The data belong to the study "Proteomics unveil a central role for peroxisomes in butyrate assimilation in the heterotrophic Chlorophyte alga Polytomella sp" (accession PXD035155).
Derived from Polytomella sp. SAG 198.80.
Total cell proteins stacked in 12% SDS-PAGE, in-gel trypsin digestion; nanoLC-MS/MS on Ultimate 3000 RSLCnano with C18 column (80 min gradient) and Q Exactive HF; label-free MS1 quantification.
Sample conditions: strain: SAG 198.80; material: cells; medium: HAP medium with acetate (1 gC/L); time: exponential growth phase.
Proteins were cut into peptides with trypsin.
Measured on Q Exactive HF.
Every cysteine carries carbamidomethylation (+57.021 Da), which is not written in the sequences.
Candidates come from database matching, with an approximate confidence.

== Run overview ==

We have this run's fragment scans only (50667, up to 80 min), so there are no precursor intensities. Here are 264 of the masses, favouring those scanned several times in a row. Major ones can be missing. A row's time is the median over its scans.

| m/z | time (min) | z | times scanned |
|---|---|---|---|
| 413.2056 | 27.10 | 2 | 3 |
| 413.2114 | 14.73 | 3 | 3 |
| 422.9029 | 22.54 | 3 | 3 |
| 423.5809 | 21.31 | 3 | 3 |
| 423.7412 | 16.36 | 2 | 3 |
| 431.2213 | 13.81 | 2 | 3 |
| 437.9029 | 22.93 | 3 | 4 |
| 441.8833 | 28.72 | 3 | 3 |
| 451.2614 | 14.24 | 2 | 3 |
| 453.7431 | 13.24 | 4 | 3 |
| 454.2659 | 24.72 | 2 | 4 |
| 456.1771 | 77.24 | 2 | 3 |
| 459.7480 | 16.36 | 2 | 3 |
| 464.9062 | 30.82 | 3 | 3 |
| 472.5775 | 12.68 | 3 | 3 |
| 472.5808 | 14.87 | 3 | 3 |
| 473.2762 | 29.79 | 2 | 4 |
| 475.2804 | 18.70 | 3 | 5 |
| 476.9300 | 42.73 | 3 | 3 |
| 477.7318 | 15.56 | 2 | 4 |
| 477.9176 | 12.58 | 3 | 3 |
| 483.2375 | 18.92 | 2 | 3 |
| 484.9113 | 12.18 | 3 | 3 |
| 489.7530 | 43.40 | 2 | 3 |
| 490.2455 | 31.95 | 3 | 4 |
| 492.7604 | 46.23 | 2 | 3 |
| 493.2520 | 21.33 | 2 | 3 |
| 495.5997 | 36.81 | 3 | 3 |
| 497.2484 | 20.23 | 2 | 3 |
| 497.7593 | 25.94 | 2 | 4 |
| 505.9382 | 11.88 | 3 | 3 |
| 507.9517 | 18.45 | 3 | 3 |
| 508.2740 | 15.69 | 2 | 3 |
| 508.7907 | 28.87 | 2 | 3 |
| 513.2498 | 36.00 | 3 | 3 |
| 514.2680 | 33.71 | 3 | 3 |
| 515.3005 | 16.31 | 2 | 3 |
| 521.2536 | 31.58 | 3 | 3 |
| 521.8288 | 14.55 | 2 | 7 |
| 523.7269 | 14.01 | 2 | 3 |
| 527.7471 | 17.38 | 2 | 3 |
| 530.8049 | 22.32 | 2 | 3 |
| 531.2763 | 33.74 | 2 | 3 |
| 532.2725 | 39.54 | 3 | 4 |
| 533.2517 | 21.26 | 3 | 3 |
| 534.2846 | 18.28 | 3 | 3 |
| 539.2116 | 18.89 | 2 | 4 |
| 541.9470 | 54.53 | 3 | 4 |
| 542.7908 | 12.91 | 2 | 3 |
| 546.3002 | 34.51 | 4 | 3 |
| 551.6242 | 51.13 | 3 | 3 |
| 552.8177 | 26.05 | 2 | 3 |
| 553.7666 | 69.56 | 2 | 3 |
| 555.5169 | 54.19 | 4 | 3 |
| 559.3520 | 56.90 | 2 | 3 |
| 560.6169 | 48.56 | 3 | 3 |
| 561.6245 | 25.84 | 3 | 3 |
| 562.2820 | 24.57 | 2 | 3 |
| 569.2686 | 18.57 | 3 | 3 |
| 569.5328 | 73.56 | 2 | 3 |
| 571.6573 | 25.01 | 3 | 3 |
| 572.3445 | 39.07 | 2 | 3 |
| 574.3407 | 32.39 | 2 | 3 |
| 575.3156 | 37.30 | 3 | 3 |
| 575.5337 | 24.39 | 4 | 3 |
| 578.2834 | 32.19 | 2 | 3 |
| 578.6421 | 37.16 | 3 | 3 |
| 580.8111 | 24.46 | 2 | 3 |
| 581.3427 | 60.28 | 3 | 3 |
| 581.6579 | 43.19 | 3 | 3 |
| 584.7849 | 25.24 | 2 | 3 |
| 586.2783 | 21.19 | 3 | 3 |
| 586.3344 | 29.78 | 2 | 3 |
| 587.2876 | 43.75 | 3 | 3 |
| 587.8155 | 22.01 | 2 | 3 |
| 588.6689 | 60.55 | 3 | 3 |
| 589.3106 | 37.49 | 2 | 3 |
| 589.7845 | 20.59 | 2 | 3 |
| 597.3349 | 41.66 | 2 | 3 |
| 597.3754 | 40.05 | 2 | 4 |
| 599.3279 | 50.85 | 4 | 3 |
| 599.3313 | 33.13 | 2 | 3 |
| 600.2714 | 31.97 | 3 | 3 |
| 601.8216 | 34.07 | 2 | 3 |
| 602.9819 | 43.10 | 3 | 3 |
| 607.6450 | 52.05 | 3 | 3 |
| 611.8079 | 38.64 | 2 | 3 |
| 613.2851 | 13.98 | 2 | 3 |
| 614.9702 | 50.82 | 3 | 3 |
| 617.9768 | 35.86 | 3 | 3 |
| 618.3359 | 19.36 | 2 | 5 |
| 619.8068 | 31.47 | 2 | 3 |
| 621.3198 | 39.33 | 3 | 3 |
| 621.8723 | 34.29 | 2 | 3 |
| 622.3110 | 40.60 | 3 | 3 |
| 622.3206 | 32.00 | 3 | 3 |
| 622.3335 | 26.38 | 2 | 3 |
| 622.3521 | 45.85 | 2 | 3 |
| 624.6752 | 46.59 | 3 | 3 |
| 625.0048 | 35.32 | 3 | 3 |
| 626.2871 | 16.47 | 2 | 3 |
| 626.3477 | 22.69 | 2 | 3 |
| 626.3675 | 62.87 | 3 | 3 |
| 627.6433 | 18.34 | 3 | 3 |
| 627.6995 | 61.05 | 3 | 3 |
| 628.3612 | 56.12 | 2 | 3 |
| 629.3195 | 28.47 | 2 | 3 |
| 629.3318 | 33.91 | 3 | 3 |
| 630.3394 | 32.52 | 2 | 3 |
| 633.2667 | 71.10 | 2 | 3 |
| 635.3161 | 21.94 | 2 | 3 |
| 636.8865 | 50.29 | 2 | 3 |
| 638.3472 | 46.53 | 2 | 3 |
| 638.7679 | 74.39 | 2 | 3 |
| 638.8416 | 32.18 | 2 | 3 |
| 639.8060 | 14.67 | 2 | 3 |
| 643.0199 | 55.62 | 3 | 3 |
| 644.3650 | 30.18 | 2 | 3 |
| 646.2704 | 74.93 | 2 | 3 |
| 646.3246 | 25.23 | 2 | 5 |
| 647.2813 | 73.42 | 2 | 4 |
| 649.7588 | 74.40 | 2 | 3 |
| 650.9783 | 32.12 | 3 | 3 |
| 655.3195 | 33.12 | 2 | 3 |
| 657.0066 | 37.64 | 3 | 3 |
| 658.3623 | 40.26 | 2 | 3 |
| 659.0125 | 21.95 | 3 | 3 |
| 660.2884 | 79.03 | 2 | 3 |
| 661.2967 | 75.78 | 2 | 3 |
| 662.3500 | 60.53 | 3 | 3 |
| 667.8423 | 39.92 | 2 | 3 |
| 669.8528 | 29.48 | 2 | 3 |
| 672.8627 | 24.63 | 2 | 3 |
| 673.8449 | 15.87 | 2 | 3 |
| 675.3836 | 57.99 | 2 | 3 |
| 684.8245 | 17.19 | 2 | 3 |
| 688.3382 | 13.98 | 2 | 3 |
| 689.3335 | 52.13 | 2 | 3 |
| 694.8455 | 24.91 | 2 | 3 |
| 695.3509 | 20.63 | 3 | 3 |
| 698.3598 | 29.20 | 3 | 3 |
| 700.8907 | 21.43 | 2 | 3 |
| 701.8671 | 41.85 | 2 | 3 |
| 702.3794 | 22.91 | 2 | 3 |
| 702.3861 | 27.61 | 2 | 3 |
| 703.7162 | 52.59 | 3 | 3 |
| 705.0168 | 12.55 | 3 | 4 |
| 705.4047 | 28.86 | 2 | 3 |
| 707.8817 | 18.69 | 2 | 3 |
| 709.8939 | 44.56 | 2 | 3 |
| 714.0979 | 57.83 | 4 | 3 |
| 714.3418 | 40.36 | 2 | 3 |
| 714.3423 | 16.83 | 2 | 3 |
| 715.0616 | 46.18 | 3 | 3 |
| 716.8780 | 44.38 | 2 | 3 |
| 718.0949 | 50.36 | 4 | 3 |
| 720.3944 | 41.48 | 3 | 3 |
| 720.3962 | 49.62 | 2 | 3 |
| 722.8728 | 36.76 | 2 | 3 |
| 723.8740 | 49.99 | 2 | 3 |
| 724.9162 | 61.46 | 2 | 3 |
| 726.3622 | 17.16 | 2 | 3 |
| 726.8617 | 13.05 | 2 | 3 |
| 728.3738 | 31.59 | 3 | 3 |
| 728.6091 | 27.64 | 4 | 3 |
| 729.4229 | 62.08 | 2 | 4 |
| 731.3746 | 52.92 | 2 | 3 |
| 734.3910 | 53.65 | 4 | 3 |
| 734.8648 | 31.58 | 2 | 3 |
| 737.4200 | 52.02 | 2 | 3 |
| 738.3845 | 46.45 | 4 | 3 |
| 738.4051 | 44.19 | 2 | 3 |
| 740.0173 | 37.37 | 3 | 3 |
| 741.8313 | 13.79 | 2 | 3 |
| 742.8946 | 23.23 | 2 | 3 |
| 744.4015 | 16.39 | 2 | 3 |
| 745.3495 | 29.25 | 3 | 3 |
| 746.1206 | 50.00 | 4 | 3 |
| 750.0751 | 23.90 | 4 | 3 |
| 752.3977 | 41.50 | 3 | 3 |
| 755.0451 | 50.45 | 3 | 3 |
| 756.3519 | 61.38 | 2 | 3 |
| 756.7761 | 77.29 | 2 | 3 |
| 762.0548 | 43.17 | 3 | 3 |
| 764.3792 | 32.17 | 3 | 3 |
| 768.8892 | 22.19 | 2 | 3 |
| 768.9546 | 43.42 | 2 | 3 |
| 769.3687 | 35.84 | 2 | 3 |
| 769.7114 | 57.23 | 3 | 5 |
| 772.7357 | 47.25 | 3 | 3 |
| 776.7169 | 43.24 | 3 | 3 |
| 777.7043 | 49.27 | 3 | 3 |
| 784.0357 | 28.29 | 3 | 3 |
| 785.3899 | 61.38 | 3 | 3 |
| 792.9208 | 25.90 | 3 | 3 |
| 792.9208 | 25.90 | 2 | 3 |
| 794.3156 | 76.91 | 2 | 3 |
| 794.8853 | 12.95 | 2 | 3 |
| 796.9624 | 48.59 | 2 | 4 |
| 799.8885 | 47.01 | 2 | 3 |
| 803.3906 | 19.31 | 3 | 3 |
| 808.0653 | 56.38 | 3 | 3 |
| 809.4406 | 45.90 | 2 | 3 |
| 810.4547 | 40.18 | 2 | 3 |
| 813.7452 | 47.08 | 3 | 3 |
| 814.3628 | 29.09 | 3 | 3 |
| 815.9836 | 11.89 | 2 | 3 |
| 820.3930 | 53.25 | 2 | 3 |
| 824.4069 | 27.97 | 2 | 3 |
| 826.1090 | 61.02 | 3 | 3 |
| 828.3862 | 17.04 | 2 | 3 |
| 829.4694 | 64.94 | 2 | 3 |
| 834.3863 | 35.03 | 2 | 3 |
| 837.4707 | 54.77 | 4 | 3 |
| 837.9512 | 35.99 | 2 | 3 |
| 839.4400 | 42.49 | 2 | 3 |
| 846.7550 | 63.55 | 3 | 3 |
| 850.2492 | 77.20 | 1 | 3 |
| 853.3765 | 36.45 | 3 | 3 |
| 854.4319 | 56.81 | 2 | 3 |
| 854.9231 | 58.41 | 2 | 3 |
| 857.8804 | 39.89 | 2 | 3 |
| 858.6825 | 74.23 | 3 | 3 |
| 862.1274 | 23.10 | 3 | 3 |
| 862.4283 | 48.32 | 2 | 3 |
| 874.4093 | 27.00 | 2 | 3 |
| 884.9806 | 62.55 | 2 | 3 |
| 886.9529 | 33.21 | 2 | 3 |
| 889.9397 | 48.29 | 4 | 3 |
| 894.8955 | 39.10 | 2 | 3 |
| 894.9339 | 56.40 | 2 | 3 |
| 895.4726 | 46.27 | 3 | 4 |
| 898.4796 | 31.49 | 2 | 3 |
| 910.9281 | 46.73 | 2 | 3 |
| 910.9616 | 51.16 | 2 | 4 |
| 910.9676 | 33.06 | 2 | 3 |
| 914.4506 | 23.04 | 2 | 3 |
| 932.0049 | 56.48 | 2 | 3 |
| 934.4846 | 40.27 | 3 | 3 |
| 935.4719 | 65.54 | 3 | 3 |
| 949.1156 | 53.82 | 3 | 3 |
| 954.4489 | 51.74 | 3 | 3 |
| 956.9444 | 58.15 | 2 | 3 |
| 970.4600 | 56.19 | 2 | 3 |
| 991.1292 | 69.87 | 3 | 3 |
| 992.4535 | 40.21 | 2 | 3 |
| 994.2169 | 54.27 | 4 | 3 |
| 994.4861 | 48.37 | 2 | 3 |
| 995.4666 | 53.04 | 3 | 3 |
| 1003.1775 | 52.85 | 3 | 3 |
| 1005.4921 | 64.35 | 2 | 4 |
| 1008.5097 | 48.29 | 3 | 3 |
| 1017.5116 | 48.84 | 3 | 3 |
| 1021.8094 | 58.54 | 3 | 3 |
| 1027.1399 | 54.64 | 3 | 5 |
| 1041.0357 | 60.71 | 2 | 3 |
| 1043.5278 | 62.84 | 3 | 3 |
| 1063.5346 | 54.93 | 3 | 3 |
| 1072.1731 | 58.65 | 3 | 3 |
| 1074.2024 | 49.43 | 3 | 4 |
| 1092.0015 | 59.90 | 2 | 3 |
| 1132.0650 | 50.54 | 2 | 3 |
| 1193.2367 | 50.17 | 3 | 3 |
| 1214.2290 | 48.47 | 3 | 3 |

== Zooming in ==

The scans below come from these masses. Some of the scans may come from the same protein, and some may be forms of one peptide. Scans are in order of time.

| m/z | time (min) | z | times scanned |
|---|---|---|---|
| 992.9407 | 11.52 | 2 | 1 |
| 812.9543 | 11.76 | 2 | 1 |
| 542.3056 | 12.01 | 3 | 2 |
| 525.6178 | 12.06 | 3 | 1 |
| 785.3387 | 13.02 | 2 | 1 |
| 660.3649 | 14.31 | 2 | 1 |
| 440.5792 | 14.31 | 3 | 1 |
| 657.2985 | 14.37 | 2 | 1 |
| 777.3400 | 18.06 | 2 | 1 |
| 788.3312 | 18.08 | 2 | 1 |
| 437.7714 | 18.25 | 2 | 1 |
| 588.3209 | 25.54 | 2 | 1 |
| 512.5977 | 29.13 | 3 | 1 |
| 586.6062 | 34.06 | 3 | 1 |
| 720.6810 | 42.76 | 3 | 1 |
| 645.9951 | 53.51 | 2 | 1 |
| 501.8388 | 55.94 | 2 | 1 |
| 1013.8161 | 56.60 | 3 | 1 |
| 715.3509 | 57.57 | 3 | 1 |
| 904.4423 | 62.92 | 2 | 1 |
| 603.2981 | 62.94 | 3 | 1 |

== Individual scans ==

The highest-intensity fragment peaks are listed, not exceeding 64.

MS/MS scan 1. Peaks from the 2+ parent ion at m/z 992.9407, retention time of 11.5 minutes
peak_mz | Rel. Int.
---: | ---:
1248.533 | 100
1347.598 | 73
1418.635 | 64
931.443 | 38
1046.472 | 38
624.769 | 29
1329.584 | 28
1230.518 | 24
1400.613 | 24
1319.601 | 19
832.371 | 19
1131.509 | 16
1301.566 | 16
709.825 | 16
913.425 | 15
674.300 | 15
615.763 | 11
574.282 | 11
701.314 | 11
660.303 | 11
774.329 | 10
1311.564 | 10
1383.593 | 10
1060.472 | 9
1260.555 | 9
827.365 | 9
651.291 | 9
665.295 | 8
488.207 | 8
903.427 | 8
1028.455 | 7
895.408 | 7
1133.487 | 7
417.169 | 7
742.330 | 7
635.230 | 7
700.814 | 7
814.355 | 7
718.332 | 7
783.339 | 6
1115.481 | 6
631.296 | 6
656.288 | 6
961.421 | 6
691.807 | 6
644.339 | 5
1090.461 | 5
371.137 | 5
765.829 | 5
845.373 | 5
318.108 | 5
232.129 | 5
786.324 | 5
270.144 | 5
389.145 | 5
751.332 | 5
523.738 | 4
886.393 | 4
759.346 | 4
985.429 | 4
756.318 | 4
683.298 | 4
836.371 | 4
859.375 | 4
Best hit: SAEKGTGSNVDSDVAM(+15.99)STVN
Chance of being right: 99%
Source protein: KOW domain-containing protein (PPAR00522_LOCUS8717, A0A7S0UUH6, Polytomella parva)
Matched peaks:
1248.533 → b13
1347.598 → b14
1418.635 → b15
931.443 → b10
1046.472 → b11
624.769 → b13++
1329.584 → b14-H2O
1230.518 → b13-H2O
1400.613 → b15-H2O
1319.601 → a14
832.371 → b9
709.825 → b15++
913.425 → b10-H2O
674.300 → b14++
615.763 → b13-H2O++
574.282 → b6
701.314 → b8-NH3
774.329 → b16-H2O++
665.295 → b14-H2O++
1028.455 → b11-H2O
700.814 → b15-H2O++
718.332 → b8
783.339 → b16++
1115.481 → b12-H2O
631.296 → b7
232.129 → y2
523.738 → b11++

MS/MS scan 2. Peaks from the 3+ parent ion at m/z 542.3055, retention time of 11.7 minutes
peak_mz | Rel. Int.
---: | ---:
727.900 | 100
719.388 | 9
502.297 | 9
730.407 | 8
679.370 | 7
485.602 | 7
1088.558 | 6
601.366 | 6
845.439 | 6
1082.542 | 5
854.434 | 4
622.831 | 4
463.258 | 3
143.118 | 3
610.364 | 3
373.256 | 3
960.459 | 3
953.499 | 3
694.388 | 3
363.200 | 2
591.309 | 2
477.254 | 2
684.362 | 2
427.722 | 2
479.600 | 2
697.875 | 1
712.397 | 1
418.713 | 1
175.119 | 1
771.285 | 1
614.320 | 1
Best hit: AVPIRKDDEVEVVR
Chance of being right: 99%
Source protein: KOW domain-containing protein (PPAR00522_LOCUS8717, A0A7S0UUH6, Polytomella parva)
Matched peaks:
727.900 → y12++
719.388 → y12-NH3++
502.297 → y4
730.407 → y6
679.370 → y11++
485.602 → y12+++
1088.558 → y9
601.366 → y5
845.439 → y7
622.831 → y10++
143.118 → a2
610.364 → int(PIRKD)
373.256 → y3
960.459 → y8
712.397 → y6-H2O
175.119 → y1
614.320 → y10-NH3++

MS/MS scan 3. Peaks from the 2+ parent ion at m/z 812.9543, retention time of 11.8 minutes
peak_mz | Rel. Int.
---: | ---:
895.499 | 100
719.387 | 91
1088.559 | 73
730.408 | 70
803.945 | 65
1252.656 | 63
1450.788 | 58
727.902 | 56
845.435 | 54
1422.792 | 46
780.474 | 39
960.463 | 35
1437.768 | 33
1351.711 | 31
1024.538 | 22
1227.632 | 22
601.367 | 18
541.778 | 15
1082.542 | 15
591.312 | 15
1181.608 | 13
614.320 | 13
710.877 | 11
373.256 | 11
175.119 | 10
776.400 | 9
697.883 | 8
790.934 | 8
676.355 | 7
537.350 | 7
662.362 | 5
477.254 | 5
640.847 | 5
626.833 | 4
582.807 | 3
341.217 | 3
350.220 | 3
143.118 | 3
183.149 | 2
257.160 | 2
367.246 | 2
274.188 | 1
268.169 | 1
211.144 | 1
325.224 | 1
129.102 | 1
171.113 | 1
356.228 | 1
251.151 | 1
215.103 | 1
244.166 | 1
Same neutral mass as scan 2, in a different charge state and at about the same time. Shared peaks include that scan's y1, y3, y5, y6, y7, y8, y9 and y12++.
Best hit: AVPIRKDDEVEVVR
Chance of being right: 99%
Source protein: KOW domain-containing protein (PPAR00522_LOCUS8717, A0A7S0UUH6, Polytomella parva)
Matched peaks:
895.499 → b8
719.387 → y12-NH3++
1088.559 → y9
730.408 → y6
803.945 → precursor-H2O++
1252.656 → b11
1450.788 → b13
727.902 → y12++
845.435 → y7
1422.792 → a13
780.474 → b7
960.463 → y8
1437.768 → y12-NH3
1351.711 → b12
1024.538 → b9
1227.632 → y10-NH3
601.367 → y5
614.320 → y10-NH3++
373.256 → y3
175.119 → y1
537.350 → b5
626.833 → b11++
143.118 → a2
183.149 → int(PI-CO)
257.160 → y2-NH3
367.246 → int(PIR)
274.188 → y2
268.169 → b3
211.144 → int(PI)
171.113 → b2
356.228 → y3-NH3

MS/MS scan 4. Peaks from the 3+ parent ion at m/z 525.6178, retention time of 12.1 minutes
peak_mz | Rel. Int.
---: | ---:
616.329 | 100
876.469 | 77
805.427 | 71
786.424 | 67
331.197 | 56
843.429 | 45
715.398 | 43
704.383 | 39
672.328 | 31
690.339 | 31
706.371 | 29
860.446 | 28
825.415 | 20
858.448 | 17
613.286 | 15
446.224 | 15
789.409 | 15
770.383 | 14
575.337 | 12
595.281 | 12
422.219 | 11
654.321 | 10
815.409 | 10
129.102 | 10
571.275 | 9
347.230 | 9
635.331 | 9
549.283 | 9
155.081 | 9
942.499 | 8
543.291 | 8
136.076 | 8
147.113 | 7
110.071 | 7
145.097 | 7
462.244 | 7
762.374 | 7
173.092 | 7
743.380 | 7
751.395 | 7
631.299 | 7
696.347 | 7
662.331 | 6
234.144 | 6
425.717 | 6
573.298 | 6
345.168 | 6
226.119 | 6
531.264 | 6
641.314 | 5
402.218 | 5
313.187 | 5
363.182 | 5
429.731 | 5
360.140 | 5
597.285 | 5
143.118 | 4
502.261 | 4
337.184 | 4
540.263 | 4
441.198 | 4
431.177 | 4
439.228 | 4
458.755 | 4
Best hit: TKTNGSTVAVGIDPSK
Chance of being right: 99%
Source protein: KOW domain-containing protein (PPAR00522_LOCUS8717, A0A7S0UUH6, Polytomella parva)
Matched peaks:
616.329 → y6
331.197 → b3
715.398 → y7
672.328 → b7-H2O
690.339 → b7
860.446 → b9
446.224 → y4
789.409 → b8
129.102 → y1-H2O
147.113 → y1
234.144 → y2
313.187 → b3-H2O
502.261 → b5
Apparently also in the isolation window: QGLMTTVHASTATQK, 3+, precursor 525.27. Ions: y6 635.331, y7 706.371, y8 843.429, y9 942.499

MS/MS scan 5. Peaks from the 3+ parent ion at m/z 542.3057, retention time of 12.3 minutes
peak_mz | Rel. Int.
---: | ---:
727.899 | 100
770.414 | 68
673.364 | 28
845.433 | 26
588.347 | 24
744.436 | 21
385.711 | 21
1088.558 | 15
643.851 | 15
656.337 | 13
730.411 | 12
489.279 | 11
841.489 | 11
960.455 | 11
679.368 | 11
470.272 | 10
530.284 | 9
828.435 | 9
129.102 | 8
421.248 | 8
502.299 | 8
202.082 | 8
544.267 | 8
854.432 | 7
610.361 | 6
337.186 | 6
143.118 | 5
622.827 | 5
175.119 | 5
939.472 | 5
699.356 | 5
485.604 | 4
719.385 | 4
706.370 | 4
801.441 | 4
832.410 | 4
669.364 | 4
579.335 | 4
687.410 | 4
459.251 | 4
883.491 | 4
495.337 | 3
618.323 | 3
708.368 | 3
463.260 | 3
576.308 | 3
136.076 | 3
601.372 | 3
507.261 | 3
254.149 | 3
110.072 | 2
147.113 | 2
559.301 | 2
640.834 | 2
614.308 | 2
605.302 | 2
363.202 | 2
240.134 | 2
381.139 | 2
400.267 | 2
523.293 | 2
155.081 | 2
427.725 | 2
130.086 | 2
The same precursor as scan 2. Recurring here: that scan's y6, y7, y8, y9, y10++, y11++, y12++ and y12+++.
Best hit: AVPIRKDDEVEVVR
Chance of being right: 99%
Source protein: KOW domain-containing protein (PPAR00522_LOCUS8717, A0A7S0UUH6, Polytomella parva)
Matched peaks:
727.899 → y12++
845.433 → y7
1088.558 → y9
730.411 → y6
960.455 → y8
679.368 → y11++
502.299 → y4
610.361 → int(PIRKD)
143.118 → a2
622.827 → y10++
175.119 → y1
485.604 → y12+++
719.385 → y12-NH3++
495.337 → int(PIRK)
618.323 → b11-NH3++
601.372 → y5

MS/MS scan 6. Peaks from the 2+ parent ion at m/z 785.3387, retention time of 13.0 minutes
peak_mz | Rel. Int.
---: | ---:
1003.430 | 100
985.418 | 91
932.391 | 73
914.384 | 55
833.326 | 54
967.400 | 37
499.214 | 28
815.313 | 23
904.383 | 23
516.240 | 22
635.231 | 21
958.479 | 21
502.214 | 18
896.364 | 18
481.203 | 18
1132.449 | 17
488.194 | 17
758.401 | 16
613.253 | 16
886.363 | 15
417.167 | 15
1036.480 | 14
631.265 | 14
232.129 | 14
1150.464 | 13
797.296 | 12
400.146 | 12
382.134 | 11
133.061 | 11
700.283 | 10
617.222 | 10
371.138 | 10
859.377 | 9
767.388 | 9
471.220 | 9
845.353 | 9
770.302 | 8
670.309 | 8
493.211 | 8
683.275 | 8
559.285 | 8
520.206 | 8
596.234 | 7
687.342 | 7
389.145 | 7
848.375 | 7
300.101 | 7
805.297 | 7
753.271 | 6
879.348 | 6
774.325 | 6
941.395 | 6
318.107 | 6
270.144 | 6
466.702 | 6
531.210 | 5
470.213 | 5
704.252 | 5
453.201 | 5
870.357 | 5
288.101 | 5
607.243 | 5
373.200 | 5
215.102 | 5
Compared with scan 1, this peptide measures about 415.20 Da lighter. Recurring here: that scan's y2. Shifted by that mass: that scan's b9 to 417.167 (b5 here), b10 to 516.240 (b6 here), b11 to 631.265 (b7 here), b13 to 833.326 (b9 here), b14 to 932.391 (b10 here).
Best hit: GTGSNVDSDVAM(+15.99)STVN
Chance of being right: 99%
Source protein: KOW domain-containing protein (PPAR00522_LOCUS8717, A0A7S0UUH6, Polytomella parva)
Matched peaks:
1003.430 → b11
985.418 → b11-H2O
932.391 → b10
914.384 → b10-H2O
833.326 → b9
499.214 → b6-NH3
815.313 → b9-H2O
516.240 → b6
1132.449 → b12-H2O
613.253 → b7-H2O
417.167 → b5
631.265 → b7
232.129 → y2
1150.464 → b12
400.146 → b5-NH3
133.061 → y1
700.283 → b8-H2O
215.102 → y2-NH3

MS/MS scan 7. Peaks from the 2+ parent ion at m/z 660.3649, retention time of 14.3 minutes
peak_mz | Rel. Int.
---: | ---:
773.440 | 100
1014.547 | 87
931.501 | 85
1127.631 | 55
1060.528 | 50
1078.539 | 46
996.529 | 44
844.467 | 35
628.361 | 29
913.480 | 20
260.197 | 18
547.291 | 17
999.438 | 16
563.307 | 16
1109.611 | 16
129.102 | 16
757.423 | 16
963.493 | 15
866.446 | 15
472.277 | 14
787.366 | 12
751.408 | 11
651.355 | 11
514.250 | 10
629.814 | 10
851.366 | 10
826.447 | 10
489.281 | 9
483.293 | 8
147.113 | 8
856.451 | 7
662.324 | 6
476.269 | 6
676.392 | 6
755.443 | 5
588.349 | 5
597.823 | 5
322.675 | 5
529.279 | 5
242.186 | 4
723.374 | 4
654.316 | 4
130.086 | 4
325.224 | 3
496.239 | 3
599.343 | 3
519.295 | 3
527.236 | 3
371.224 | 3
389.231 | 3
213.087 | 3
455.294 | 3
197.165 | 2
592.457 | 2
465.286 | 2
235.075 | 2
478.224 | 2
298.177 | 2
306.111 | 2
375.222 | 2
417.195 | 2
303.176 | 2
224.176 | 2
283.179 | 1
Best hit: KLM(+15.99)SAPLSSELK
Chance of being right: 99%
Source protein: KOW domain-containing protein (PPAR00522_LOCUS8717, A0A7S0UUH6, Polytomella parva)
Matched peaks:
773.440 → y7
1014.547 → y10-CH4SO
931.501 → b9
1127.631 → y11-CH4SO
1060.528 → b10
1078.539 → y10
996.529 → b10-CH4SO
844.467 → b8
913.480 → b9-H2O
260.197 → y2
547.291 → b5
563.307 → y5
129.102 → y1-H2O
757.423 → b7
651.355 → precursor-H2O++
514.250 → int(PLSSE)
826.447 → b8-H2O
483.293 → b5-CH4SO
147.113 → y1
476.269 → y4
676.392 → y6
755.443 → y7-H2O
322.675 → b6++
529.279 → b5-H2O
242.186 → b2
130.086 → y1-NH3
325.224 → b3-CH4SO
519.295 → a5
371.224 → y3-H2O
235.075 → int(M(+15.99)S)
298.177 → int(PLS)
306.111 → int(M(+15.99)SA)
417.195 → int(LSSE)
224.176 → b2-H2O

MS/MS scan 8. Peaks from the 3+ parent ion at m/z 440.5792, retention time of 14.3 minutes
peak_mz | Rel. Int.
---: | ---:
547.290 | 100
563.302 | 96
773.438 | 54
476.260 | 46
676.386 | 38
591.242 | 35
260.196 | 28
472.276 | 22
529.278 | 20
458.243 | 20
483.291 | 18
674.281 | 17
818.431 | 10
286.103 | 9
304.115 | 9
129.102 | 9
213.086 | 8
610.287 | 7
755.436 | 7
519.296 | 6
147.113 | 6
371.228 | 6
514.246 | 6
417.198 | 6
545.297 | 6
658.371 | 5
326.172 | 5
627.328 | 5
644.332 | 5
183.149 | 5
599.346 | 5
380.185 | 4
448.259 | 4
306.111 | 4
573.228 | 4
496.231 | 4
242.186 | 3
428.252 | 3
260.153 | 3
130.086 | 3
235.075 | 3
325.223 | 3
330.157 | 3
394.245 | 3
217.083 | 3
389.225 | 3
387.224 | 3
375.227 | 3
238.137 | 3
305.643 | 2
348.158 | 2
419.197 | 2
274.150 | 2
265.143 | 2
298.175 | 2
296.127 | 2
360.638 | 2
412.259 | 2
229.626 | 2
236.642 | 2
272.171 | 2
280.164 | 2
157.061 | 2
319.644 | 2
The same neutral mass as scan 7, in a different charge state and at about the same time. The peaks in common include scan 7's b2, b5, y1, y2, y5, y6 and y7.
Best hit: KLM(+15.99)SAPLSSELK
Chance of being right: 99%
Source protein: KOW domain-containing protein (PPAR00522_LOCUS8717, A0A7S0UUH6, Polytomella parva)
Matched peaks:
547.290 → b5
563.302 → y5
773.438 → y7
676.386 → y6
260.196 → y2
529.278 → b5-H2O
458.243 → b4-H2O
483.291 → b5-CH4SO
286.103 → int(SSE-H2O)
304.115 → int(SSE)
129.102 → y1-H2O
755.436 → y7-H2O
519.296 → a5
147.113 → y1
371.228 → y3-H2O
514.246 → int(PLSSE)
417.198 → int(LSSE)
545.297 → y5-H2O
658.371 → y6-H2O
306.111 → int(M(+15.99)SA)
242.186 → b2
130.086 → y1-NH3
235.075 → int(M(+15.99)S)
325.223 → b3-CH4SO
217.083 → int(SE)
389.225 → b3
387.224 → y7++
348.158 → int(LM(+15.99)S)
419.197 → int(LM(+15.99)SA)
274.150 → b5++
265.143 → b5-H2O++
298.175 → int(PLS)
229.626 → b4-H2O++
280.164 → int(PLS-H2O)

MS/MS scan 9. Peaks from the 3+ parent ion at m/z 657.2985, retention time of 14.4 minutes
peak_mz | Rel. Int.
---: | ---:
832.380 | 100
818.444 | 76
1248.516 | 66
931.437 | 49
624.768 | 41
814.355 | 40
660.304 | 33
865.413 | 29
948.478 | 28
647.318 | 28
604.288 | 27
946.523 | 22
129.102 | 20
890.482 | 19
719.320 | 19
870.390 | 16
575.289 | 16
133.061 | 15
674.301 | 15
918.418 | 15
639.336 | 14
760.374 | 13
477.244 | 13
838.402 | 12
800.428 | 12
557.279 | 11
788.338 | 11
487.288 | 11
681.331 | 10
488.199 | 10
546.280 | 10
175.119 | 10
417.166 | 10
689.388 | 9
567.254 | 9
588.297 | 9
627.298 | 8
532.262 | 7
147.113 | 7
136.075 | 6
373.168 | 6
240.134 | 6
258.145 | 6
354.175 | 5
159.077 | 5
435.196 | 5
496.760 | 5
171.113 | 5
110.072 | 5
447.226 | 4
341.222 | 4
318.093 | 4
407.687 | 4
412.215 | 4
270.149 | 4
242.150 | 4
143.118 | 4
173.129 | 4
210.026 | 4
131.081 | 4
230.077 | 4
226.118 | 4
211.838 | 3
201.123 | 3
Best hit: SAEKGTGSNVDSDVAMSTVN at M+1
Chance of being right: 80%
Source protein: KOW domain-containing protein (PPAR00522_LOCUS8717, A0A7S0UUH6, Polytomella parva), if the peptide is right
Matched peaks:
832.380 → b9
1248.516 → b13
931.437 → b10
624.768 → b13++
814.355 → b9-H2O
604.288 → y6-H2O
133.061 → y1
674.301 → b14++
567.254 → b12++
373.168 → int(SDVA)
159.077 → b2
318.093 → int(DSD)
407.687 → b9-H2O++
131.081 → a2

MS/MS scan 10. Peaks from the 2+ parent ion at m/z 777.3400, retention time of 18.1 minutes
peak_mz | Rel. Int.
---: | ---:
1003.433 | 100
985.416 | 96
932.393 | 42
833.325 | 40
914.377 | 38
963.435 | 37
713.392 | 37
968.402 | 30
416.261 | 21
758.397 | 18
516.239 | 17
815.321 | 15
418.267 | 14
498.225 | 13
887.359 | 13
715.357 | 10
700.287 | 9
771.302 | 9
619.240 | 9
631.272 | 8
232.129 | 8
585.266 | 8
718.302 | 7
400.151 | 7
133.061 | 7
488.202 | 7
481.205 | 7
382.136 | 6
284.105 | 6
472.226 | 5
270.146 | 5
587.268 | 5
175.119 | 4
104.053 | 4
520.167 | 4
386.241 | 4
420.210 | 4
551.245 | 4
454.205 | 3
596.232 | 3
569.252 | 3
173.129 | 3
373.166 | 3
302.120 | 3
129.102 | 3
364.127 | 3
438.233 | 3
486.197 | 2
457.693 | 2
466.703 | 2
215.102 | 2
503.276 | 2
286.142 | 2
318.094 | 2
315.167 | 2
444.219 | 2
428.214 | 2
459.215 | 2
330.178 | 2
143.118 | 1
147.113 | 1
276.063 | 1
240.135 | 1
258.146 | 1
Against scan 6, the neutral mass is about 16.00 Da lighter. Shared peaks include that scan's b6, b7, b9, b10, b11, y1 and y2.
Best hit: GTGSNVDSDVAMSTVN
Chance of being right: 99%
Source protein: KOW domain-containing protein (PPAR00522_LOCUS8717, A0A7S0UUH6, Polytomella parva)
Matched peaks:
1003.433 → b11
985.416 → b11-H2O
932.393 → b10
833.325 → b9
914.377 → b10-H2O
516.239 → b6
815.321 → b9-H2O
498.225 → b6-H2O
700.287 → b8-H2O
631.272 → b7
232.129 → y2
718.302 → b8
400.151 → b5-NH3
133.061 → y1
104.053 → imm M
420.210 → y4
551.245 → y5
215.102 → y2-NH3
286.142 → int(DVA)
318.094 → int(DSD)
315.167 → y3-H2O

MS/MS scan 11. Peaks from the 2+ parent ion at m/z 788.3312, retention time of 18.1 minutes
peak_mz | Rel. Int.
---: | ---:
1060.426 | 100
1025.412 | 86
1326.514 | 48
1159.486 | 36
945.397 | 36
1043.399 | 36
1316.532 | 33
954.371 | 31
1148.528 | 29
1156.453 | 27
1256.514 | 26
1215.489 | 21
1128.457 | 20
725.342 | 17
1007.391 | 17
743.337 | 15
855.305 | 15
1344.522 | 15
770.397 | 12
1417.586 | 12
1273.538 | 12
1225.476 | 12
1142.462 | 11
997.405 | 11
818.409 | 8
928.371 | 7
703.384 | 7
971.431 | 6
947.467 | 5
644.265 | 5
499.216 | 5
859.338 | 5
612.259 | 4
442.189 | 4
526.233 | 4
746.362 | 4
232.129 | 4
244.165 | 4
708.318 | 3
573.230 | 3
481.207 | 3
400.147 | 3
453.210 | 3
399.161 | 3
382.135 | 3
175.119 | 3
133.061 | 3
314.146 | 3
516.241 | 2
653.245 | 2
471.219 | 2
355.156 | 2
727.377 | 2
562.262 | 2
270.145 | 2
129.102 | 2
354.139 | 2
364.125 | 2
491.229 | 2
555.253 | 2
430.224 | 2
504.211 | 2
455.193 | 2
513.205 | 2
Against scan 10, this peptide measures about 21.98 Da heavier. The peaks in common include scan 10's b6, y1 and y2. Moved by the same mass: scan 10's b7 to 653.245, b9 to 855.305, b10 to 954.371, b11 to 1025.412.
Best hit: GTGSNVDSDVAMSTVN plus a sodium ion in place of a proton (+21.982 Da), site not determined
Chance of being right: 90%
Source protein: KOW domain-containing protein (PPAR00522_LOCUS8717, A0A7S0UUH6, Polytomella parva)
Matched peaks:
1060.426 → y10
1025.412 → b11
1326.514 → b14-H2O
1159.486 → y11
1043.399 → y10-NH3
1316.532 → a14
954.371 → b10
1156.453 → b12
1256.514 → y12-NH3
1128.457 → a12
1007.391 → b11-H2O
855.305 → b9
1344.522 → b14
1417.586 → y14
1273.538 → y12
1225.476 → b13-H2O
1142.462 → y11-NH3
499.216 → b6-NH3
232.129 → y2
400.147 → b5-NH3
399.161 → b5-H2O
133.061 → y1
516.241 → b6
653.245 → b7

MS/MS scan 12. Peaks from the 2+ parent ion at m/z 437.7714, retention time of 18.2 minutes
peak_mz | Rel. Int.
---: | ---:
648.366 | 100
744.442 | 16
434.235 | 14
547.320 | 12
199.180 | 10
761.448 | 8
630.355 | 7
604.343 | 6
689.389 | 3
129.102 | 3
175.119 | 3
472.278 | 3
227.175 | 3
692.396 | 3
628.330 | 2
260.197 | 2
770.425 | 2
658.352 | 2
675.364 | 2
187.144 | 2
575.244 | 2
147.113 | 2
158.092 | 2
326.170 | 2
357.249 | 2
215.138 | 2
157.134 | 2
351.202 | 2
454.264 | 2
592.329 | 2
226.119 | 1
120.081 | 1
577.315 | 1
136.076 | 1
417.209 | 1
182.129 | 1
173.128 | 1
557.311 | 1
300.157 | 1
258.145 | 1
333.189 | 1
Best hit: LITLTASR
Chance of being right: 99%
Source protein: Sterol 14-demethylase (PPAR00522_LOCUS5680, A0A7S0UU60, Polytomella parva)
Matched peaks:
648.366 → y6
434.235 → y4
547.320 → y5
199.180 → a2
761.448 → y7
630.355 → y6-H2O
175.119 → y1
227.175 → b2
187.144 → int(IT-CO)
158.092 → y1-NH3
215.138 → int(IT)
417.209 → y4-NH3
333.189 → y3

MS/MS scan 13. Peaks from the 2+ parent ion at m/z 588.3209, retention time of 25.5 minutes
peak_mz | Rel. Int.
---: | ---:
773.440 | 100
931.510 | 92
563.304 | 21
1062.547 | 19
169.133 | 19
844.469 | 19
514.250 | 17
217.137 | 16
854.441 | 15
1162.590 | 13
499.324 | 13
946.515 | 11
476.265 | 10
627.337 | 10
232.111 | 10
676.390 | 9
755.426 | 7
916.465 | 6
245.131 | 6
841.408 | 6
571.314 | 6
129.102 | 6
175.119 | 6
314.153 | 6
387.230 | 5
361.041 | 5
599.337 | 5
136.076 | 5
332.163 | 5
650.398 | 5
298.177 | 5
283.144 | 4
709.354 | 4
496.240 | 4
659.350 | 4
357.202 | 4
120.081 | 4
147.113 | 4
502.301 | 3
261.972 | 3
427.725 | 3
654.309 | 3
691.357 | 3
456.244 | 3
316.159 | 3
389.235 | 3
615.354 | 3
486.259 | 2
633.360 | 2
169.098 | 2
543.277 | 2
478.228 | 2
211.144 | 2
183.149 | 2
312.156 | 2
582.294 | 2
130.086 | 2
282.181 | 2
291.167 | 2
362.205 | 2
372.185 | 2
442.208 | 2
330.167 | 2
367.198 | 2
Compared with scan 7, the neutral mass is about 144.09 Da lighter. Shared peaks include that scan's y1, y4, y5, y6 and y7.
Best hit: LMSAPLSSELK
Chance of being right: 99%
Source protein: KOW domain-containing protein (PPAR00522_LOCUS8717, A0A7S0UUH6, Polytomella parva)
Matched peaks:
773.440 → y7
931.510 → y9
563.304 → y5
1062.547 → y10
844.469 → y8
514.250 → int(PLSSE)
217.137 → a2
476.265 → y4
627.337 → int(PLSSEL)
676.390 → y6
755.426 → y7-H2O
245.131 → b2
129.102 → y1-H2O
314.153 → b3-H2O
332.163 → b3
298.177 → int(PLS)
147.113 → y1
389.235 → y3
169.098 → int(AP)
211.144 → int(PL)
183.149 → int(PL-CO)
312.156 → int(SEL-H2O)
130.086 → y1-NH3
282.181 → int(APL)
330.167 → int(SEL)

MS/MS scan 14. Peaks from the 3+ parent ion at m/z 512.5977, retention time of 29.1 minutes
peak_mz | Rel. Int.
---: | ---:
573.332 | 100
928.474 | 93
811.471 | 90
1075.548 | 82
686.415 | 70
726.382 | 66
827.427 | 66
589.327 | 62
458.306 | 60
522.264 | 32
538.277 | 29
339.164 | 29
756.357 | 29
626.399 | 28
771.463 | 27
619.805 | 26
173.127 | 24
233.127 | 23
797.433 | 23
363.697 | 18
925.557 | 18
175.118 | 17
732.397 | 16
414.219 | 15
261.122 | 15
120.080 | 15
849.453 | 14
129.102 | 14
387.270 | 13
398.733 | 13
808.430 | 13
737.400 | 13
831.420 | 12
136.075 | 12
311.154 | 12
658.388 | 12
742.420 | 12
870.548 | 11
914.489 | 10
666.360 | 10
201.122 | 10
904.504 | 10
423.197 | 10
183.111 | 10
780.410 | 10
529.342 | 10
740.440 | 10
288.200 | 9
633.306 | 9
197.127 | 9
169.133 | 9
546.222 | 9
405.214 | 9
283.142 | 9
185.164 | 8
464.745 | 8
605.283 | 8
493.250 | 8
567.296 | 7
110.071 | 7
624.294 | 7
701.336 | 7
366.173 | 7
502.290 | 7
Best hit: SLPYFTTHSDLVR
Chance of being right: 99%
Source protein: dihydropyrimidine dehydrogenase (NADP(+)) (PPAR00522_LOCUS17979, A0A7S0VCA2, Polytomella parva)
Matched peaks:
928.474 → y8
1075.548 → y9
726.382 → y6
827.427 → y7
589.327 → y5
538.277 → y9++
619.805 → y10++
173.127 → a2
233.127 → int(PY-CO)
363.697 → y6++
175.118 → y1
414.219 → y7++
261.122 → int(PY)
120.080 → imm F
387.270 → y3
136.075 → imm Y
201.122 → b2
183.111 → b2-H2O
405.214 → y7-H2O++
464.745 → y8++
110.071 → imm H
502.290 → y4

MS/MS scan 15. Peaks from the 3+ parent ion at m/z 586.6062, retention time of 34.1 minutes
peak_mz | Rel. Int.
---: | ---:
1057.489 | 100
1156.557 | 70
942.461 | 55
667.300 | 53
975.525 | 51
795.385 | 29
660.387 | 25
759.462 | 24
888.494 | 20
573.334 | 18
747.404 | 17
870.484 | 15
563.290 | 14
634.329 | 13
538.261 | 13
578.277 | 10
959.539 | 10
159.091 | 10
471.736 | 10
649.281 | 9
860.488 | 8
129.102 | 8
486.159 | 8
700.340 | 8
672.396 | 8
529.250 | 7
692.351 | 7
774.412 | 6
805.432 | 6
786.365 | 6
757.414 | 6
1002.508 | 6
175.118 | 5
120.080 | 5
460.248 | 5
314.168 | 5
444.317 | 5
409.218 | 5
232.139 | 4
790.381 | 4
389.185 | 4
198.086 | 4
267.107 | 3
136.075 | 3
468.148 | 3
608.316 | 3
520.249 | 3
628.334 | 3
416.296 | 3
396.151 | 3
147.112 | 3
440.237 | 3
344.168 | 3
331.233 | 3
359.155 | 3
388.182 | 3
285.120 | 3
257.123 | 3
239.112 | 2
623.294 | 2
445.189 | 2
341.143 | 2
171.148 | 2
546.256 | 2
Best hit: WGDSGVVDFKEEFSR
Chance of being right: 99%
Source protein: Sterol 14-demethylase (PPAR00522_LOCUS5680, A0A7S0UU60, Polytomella parva)
Matched peaks:
1057.489 → y8
1156.557 → y9
942.461 → y7
667.300 → y5
795.385 → y6
538.261 → y4
159.091 → imm W
471.736 → y7++
649.281 → y5-H2O
700.340 → y12++
529.250 → y8++
786.365 → y14++
175.118 → y1
120.080 → imm F
314.168 → int(VVD)
409.218 → y3
520.249 → y4-H2O
359.155 → int(DSGV)
546.256 → b10++

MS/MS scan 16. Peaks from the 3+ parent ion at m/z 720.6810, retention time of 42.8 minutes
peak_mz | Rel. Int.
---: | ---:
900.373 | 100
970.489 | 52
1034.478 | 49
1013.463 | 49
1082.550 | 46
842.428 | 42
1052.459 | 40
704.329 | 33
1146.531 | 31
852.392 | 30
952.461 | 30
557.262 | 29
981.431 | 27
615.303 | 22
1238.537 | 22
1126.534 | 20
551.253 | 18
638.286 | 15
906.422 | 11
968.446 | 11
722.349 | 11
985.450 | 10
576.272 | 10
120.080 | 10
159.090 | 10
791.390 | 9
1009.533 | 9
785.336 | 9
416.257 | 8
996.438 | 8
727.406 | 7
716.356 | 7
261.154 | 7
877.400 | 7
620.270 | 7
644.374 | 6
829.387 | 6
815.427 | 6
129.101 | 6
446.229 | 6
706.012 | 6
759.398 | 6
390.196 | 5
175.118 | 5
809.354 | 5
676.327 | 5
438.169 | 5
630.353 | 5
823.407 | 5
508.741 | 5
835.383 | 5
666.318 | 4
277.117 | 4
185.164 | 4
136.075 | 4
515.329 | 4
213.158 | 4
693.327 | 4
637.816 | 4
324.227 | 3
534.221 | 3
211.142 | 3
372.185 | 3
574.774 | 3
Best hit: HGNELSFDILQDM(+15.99)EVLQR
Chance of being right: 99%
Source protein: Sterol 14-demethylase (PPAR00522_LOCUS5680, A0A7S0UU60, Polytomella parva)
Matched peaks:
900.373 → b8
970.489 → y8-CH4SO
1034.478 → y8
1013.463 → b9
842.428 → y7-CH4SO
1126.534 → b10
551.253 → b5
638.286 → b6
906.422 → y7
120.080 → imm F
791.390 → y6
785.336 → b7
416.257 → y3
996.438 → b9-NH3
727.406 → y6-CH4SO
620.270 → b6-H2O
644.374 → y5
175.118 → y1
676.327 → b12-H2O++
438.169 → b4
508.741 → y8-H2O++
515.329 → y4
534.221 → b5-NH3

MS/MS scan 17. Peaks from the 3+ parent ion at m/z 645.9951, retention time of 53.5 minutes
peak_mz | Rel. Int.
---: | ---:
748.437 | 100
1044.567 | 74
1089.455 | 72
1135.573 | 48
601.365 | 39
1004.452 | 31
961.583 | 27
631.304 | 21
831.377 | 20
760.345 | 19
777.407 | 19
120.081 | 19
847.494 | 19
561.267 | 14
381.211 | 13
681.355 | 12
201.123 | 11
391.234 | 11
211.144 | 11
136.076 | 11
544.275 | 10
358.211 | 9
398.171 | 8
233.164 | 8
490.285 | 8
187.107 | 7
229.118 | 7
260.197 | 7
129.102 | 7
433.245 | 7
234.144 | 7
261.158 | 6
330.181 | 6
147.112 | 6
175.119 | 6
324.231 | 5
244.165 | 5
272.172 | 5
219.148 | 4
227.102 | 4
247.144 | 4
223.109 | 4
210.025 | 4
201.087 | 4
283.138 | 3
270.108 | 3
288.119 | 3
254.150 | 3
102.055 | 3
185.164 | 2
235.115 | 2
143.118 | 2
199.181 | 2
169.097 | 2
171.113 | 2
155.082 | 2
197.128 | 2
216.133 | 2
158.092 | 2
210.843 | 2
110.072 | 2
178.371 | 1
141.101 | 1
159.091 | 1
Best hit: KYVPLFVEEAESYFSK
Chance of being right: 99%
Source protein: Sterol 14-demethylase (PPAR00522_LOCUS5680, A0A7S0UU60, Polytomella parva)
Matched peaks:
748.437 → b6
1089.455 → y9
601.365 → b5
631.304 → y5
831.377 → y7
760.345 → y6
120.081 → imm F
847.494 → b7
381.211 → y3
201.123 → int(VE-CO)
391.234 → b3
211.144 → int(PL)
136.076 → imm Y
544.275 → y4
358.211 → int(PLF)
398.171 → int(SYF)
233.164 → int(LF-CO)
229.118 → int(VE)
129.102 → y1-H2O
234.144 → y2
261.158 → int(LF)
147.112 → y1
219.148 → int(FV-CO)
247.144 → int(FV)
201.087 → int(EA)
270.108 → int(AES-H2O)
288.119 → int(AES)
102.055 → imm E
197.128 → int(VP)
216.133 → y2-H2O

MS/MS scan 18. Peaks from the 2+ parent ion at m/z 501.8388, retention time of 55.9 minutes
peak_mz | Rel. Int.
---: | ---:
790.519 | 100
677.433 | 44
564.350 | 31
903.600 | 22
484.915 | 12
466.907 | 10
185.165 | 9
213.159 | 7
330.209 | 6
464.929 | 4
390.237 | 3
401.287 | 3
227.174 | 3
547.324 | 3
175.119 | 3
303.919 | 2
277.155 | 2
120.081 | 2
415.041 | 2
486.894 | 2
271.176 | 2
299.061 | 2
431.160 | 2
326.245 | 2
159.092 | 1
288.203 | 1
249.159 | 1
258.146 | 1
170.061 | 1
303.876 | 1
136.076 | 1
Best hit: VLLLYLLR
Chance of being right: 99%
Source protein: Peroxisomal membrane protein PEX16 (PPAR00522_LOCUS1542, A0A7S0UNT7, Polytomella parva)
Matched peaks:
790.519 → y6
677.433 → y5
564.350 → y4
903.600 → y7
185.165 → a2
213.159 → b2
390.237 → int(LLY)
401.287 → y3
227.174 → int(LL)
547.324 → y4-NH3
175.119 → y1
277.155 → int(LY)
271.176 → y2-NH3
326.245 → b3
288.203 → y2
249.159 → int(LY-CO)
136.076 → imm Y

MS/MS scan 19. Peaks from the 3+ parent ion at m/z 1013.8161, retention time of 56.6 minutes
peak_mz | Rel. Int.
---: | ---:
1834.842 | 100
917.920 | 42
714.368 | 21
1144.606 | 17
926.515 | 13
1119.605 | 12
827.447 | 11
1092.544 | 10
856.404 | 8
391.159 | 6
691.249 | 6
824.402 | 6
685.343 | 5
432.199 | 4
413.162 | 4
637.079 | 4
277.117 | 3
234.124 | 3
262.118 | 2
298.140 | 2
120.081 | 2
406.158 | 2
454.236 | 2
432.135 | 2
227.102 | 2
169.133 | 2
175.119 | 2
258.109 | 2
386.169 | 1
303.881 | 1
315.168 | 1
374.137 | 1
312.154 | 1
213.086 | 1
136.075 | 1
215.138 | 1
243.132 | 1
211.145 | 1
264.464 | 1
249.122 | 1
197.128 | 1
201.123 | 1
Best hit: NFEFELLDPVPEADYDSMVIGPKPCR at M+1
Chance of being right: 90%
Source protein: Sterol 14-demethylase (PPAR00522_LOCUS5680, A0A7S0UU60, Polytomella parva)
Matched peaks:
1834.842 → y16
917.920 → y16++
714.368 → y6
1144.606 → y10
926.515 → y8
827.447 → y7
391.159 → b3
691.249 → int(PEADYD)
432.199 → y3
413.162 → int(PEAD)
277.117 → int(FE)
234.124 → a2
262.118 → b2
298.140 → int(PEA)
120.081 → imm F
406.158 → int(EFE)
227.102 → int(PE)
169.133 → int(PV-CO)
175.119 → y1
374.137 → b3-NH3
312.154 → int(DPV)
213.086 → int(DP)
136.075 → imm Y
215.138 → int(EL-CO)
243.132 → int(EL)
249.122 → int(FE-CO)
197.128 → int(PV)

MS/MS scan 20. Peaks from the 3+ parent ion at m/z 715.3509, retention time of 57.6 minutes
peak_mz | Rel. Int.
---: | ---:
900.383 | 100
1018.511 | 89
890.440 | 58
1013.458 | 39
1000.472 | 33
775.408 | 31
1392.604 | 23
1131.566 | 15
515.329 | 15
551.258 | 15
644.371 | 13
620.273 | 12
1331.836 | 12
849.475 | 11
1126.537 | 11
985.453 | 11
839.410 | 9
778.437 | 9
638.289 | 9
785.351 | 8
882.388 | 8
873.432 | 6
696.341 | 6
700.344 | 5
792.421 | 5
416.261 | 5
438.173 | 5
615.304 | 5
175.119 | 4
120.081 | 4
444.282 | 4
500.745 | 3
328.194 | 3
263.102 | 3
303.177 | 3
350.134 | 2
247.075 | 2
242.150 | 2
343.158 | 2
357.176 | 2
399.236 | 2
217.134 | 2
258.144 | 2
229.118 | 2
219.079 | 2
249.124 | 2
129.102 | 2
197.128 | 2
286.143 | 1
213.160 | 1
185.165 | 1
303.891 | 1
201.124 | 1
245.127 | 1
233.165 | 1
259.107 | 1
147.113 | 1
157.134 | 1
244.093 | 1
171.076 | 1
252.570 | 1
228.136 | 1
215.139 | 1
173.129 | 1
Compared with scan 16, the neutral mass is about 15.99 Da lighter. Recurring here: scan 16's b7, b8, b9, b10, y1, y3, y4 and y5. Shifted by that mass: scan 16's y6 to 775.408, y7 to 890.440.
Best hit: HGNELSFDILQDMEVLQR
Chance of being right: 99%
Source protein: Sterol 14-demethylase (PPAR00522_LOCUS5680, A0A7S0UU60, Polytomella parva)
Matched peaks:
900.383 → b8
890.440 → y7
1013.458 → b9
1000.472 → y8-H2O
775.408 → y6
1131.566 → y9
515.329 → y4
551.258 → b5
644.371 → y5
620.273 → b6-H2O
1126.537 → b10
638.289 → b6
785.351 → b7
416.261 → y3
438.173 → b4
175.119 → y1
120.081 → imm F
500.745 → y8-H2O++
263.102 → int(FD)
303.177 → y2
350.134 → int(SFD)
247.075 → int(DM)
242.150 → int(LQ)
357.176 → int(NEL)
399.236 → y3-NH3
229.118 → int(DI)
219.079 → int(DM-CO)
213.160 → int(VL)
185.165 → int(VL-CO)
201.124 → int(LS)
244.093 → int(NE)
173.129 → int(LS-CO)

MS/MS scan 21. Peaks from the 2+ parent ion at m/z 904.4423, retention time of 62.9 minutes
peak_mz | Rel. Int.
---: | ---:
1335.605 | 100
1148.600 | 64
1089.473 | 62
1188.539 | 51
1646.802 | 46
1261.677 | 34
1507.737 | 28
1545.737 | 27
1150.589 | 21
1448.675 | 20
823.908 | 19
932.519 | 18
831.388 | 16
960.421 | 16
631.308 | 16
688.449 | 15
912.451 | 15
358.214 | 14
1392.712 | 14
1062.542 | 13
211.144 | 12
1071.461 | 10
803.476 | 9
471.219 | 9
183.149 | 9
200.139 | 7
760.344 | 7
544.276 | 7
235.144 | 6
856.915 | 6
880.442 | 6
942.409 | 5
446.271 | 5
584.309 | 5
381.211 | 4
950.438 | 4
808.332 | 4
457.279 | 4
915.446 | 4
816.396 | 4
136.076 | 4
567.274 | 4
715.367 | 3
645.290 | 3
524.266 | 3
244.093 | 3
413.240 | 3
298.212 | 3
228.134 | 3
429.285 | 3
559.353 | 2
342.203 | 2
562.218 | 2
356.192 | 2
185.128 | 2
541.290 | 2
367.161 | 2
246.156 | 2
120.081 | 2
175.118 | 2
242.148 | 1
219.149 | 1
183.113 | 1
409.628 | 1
Against scan 17, this peptide measures about 128.09 Da lighter. The peaks in common include scan 17's y3, y4, y5, y6, y7 and y9.
Best hit: YVPLFVEEAESYFSK
Chance of being right: 99%
Source protein: Sterol 14-demethylase (PPAR00522_LOCUS5680, A0A7S0UU60, Polytomella parva)
Matched peaks:
1335.605 → y11
1089.473 → y9
1188.539 → y10
1545.737 → y13
1448.675 → y12
831.388 → y7
960.421 → y8
631.308 → y5
358.214 → int(PLF)
211.144 → int(PL)
1071.461 → y9-H2O
183.149 → int(PL-CO)
760.344 → y6
544.276 → y4
235.144 → a2
942.409 → y8-H2O
381.211 → y3
457.279 → int(VPLF)
136.076 → imm Y
715.367 → int(PLFVEE)
120.081 → imm F

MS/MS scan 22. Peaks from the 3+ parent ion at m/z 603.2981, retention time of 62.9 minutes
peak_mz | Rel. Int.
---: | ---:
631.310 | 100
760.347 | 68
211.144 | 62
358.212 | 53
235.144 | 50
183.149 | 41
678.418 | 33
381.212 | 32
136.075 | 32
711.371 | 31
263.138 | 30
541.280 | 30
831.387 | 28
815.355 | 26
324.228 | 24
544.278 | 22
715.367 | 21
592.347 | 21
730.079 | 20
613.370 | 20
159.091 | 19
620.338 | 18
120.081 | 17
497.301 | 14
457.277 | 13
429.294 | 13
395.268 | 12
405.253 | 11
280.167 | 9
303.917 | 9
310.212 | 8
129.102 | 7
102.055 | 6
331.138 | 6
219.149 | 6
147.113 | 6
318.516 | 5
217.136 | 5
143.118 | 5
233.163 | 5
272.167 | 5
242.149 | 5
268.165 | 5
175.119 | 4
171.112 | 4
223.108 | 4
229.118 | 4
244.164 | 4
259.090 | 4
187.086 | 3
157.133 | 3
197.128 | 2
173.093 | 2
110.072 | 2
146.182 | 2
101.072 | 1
The same neutral mass as scan 21, in a different charge state and at about the same time. Shared peaks include scan 21's y3, y4, y5, y6 and y7.
Best hit: YVPLFVEEAESYFSK
Chance of being right: 99%
Source protein: Sterol 14-demethylase (PPAR00522_LOCUS5680, A0A7S0UU60, Polytomella parva)
Matched peaks:
631.310 → y5
760.347 → y6
211.144 → int(PL)
358.212 → int(PLF)
235.144 → a2
183.149 → int(PL-CO)
381.212 → y3
136.075 → imm Y
263.138 → b2
831.387 → y7
544.278 → y4
715.367 → int(PLFVEE)
592.347 → a5
620.338 → b5
120.081 → imm F
457.277 → int(VPLF)
310.212 → int(VPL)
129.102 → y1-H2O
102.055 → imm E
147.113 → y1
229.118 → int(VE)
259.090 → int(EE)
197.128 → int(VP)

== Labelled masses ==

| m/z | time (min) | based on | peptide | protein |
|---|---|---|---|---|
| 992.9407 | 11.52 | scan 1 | SAEKGTGSNVDSDVAM(+15.99)STVN | KOW domain-containing protein (A0A7S0UUH6) |
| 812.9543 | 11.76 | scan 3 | AVPIRKDDEVEVVR | KOW domain-containing protein (A0A7S0UUH6) |
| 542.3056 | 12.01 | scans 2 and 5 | AVPIRKDDEVEVVR | KOW domain-containing protein (A0A7S0UUH6) |
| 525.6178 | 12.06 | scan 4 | TKTNGSTVAVGIDPSK | KOW domain-containing protein (A0A7S0UUH6) |
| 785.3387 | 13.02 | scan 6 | GTGSNVDSDVAM(+15.99)STVN | KOW domain-containing protein (A0A7S0UUH6) |
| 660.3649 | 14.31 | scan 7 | KLM(+15.99)SAPLSSELK | KOW domain-containing protein (A0A7S0UUH6) |
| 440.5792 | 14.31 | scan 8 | KLM(+15.99)SAPLSSELK | KOW domain-containing protein (A0A7S0UUH6) |
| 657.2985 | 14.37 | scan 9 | SAEKGTGSNVDSDVAMSTVN at M+1 (uncertain) | KOW domain-containing protein (A0A7S0UUH6), if the peptide is right |
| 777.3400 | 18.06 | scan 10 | GTGSNVDSDVAMSTVN | KOW domain-containing protein (A0A7S0UUH6) |
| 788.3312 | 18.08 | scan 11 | GTGSNVDSDVAMSTVN, carrying a sodium ion in place of a proton (+21.982 Da) at an undetermined site | KOW domain-containing protein (A0A7S0UUH6) |
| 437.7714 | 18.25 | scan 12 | LITLTASR | Sterol 14-demethylase (A0A7S0UU60) |
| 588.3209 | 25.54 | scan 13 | LMSAPLSSELK | KOW domain-containing protein (A0A7S0UUH6) |
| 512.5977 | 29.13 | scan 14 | SLPYFTTHSDLVR | dihydropyrimidine dehydrogenase (NADP(+)) (A0A7S0VCA2) |
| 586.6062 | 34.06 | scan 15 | WGDSGVVDFKEEFSR | Sterol 14-demethylase (A0A7S0UU60) |
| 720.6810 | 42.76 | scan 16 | HGNELSFDILQDM(+15.99)EVLQR | Sterol 14-demethylase (A0A7S0UU60) |
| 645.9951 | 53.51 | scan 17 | KYVPLFVEEAESYFSK | Sterol 14-demethylase (A0A7S0UU60) |
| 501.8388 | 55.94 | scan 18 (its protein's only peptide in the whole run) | VLLLYLLR | Peroxisomal membrane protein PEX16 (A0A7S0UNT7) (rests on one peptide) |
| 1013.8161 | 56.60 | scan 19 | NFEFELLDPVPEADYDSMVIGPKPCR at M+1 | Sterol 14-demethylase (A0A7S0UU60) |
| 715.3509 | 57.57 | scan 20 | HGNELSFDILQDMEVLQR | Sterol 14-demethylase (A0A7S0UU60) |
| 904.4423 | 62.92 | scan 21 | YVPLFVEEAESYFSK | Sterol 14-demethylase (A0A7S0UU60) |
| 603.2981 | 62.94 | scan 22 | YVPLFVEEAESYFSK | Sterol 14-demethylase (A0A7S0UU60) |

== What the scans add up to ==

- Scans 1, 2, 3, 4, 5, 6, 7, 8, 10, 11 and 13: 6 peptides of KOW domain-containing protein (PPAR00522_LOCUS8717, A0A7S0UUH6, Polytomella parva). These scans cover residues 28-39, 46-59, 87-102 and 126-145 of its 145 residues. Scan 9 may belong here too.
- Scans 12, 15, 16, 17, 19, 20, 21 and 22: 6 peptides of Sterol 14-demethylase (PPAR00522_LOCUS5680, A0A7S0UU60, Polytomella parva). These scans cover residues 145-183, 326-343 and 453-478 of its 490 residues.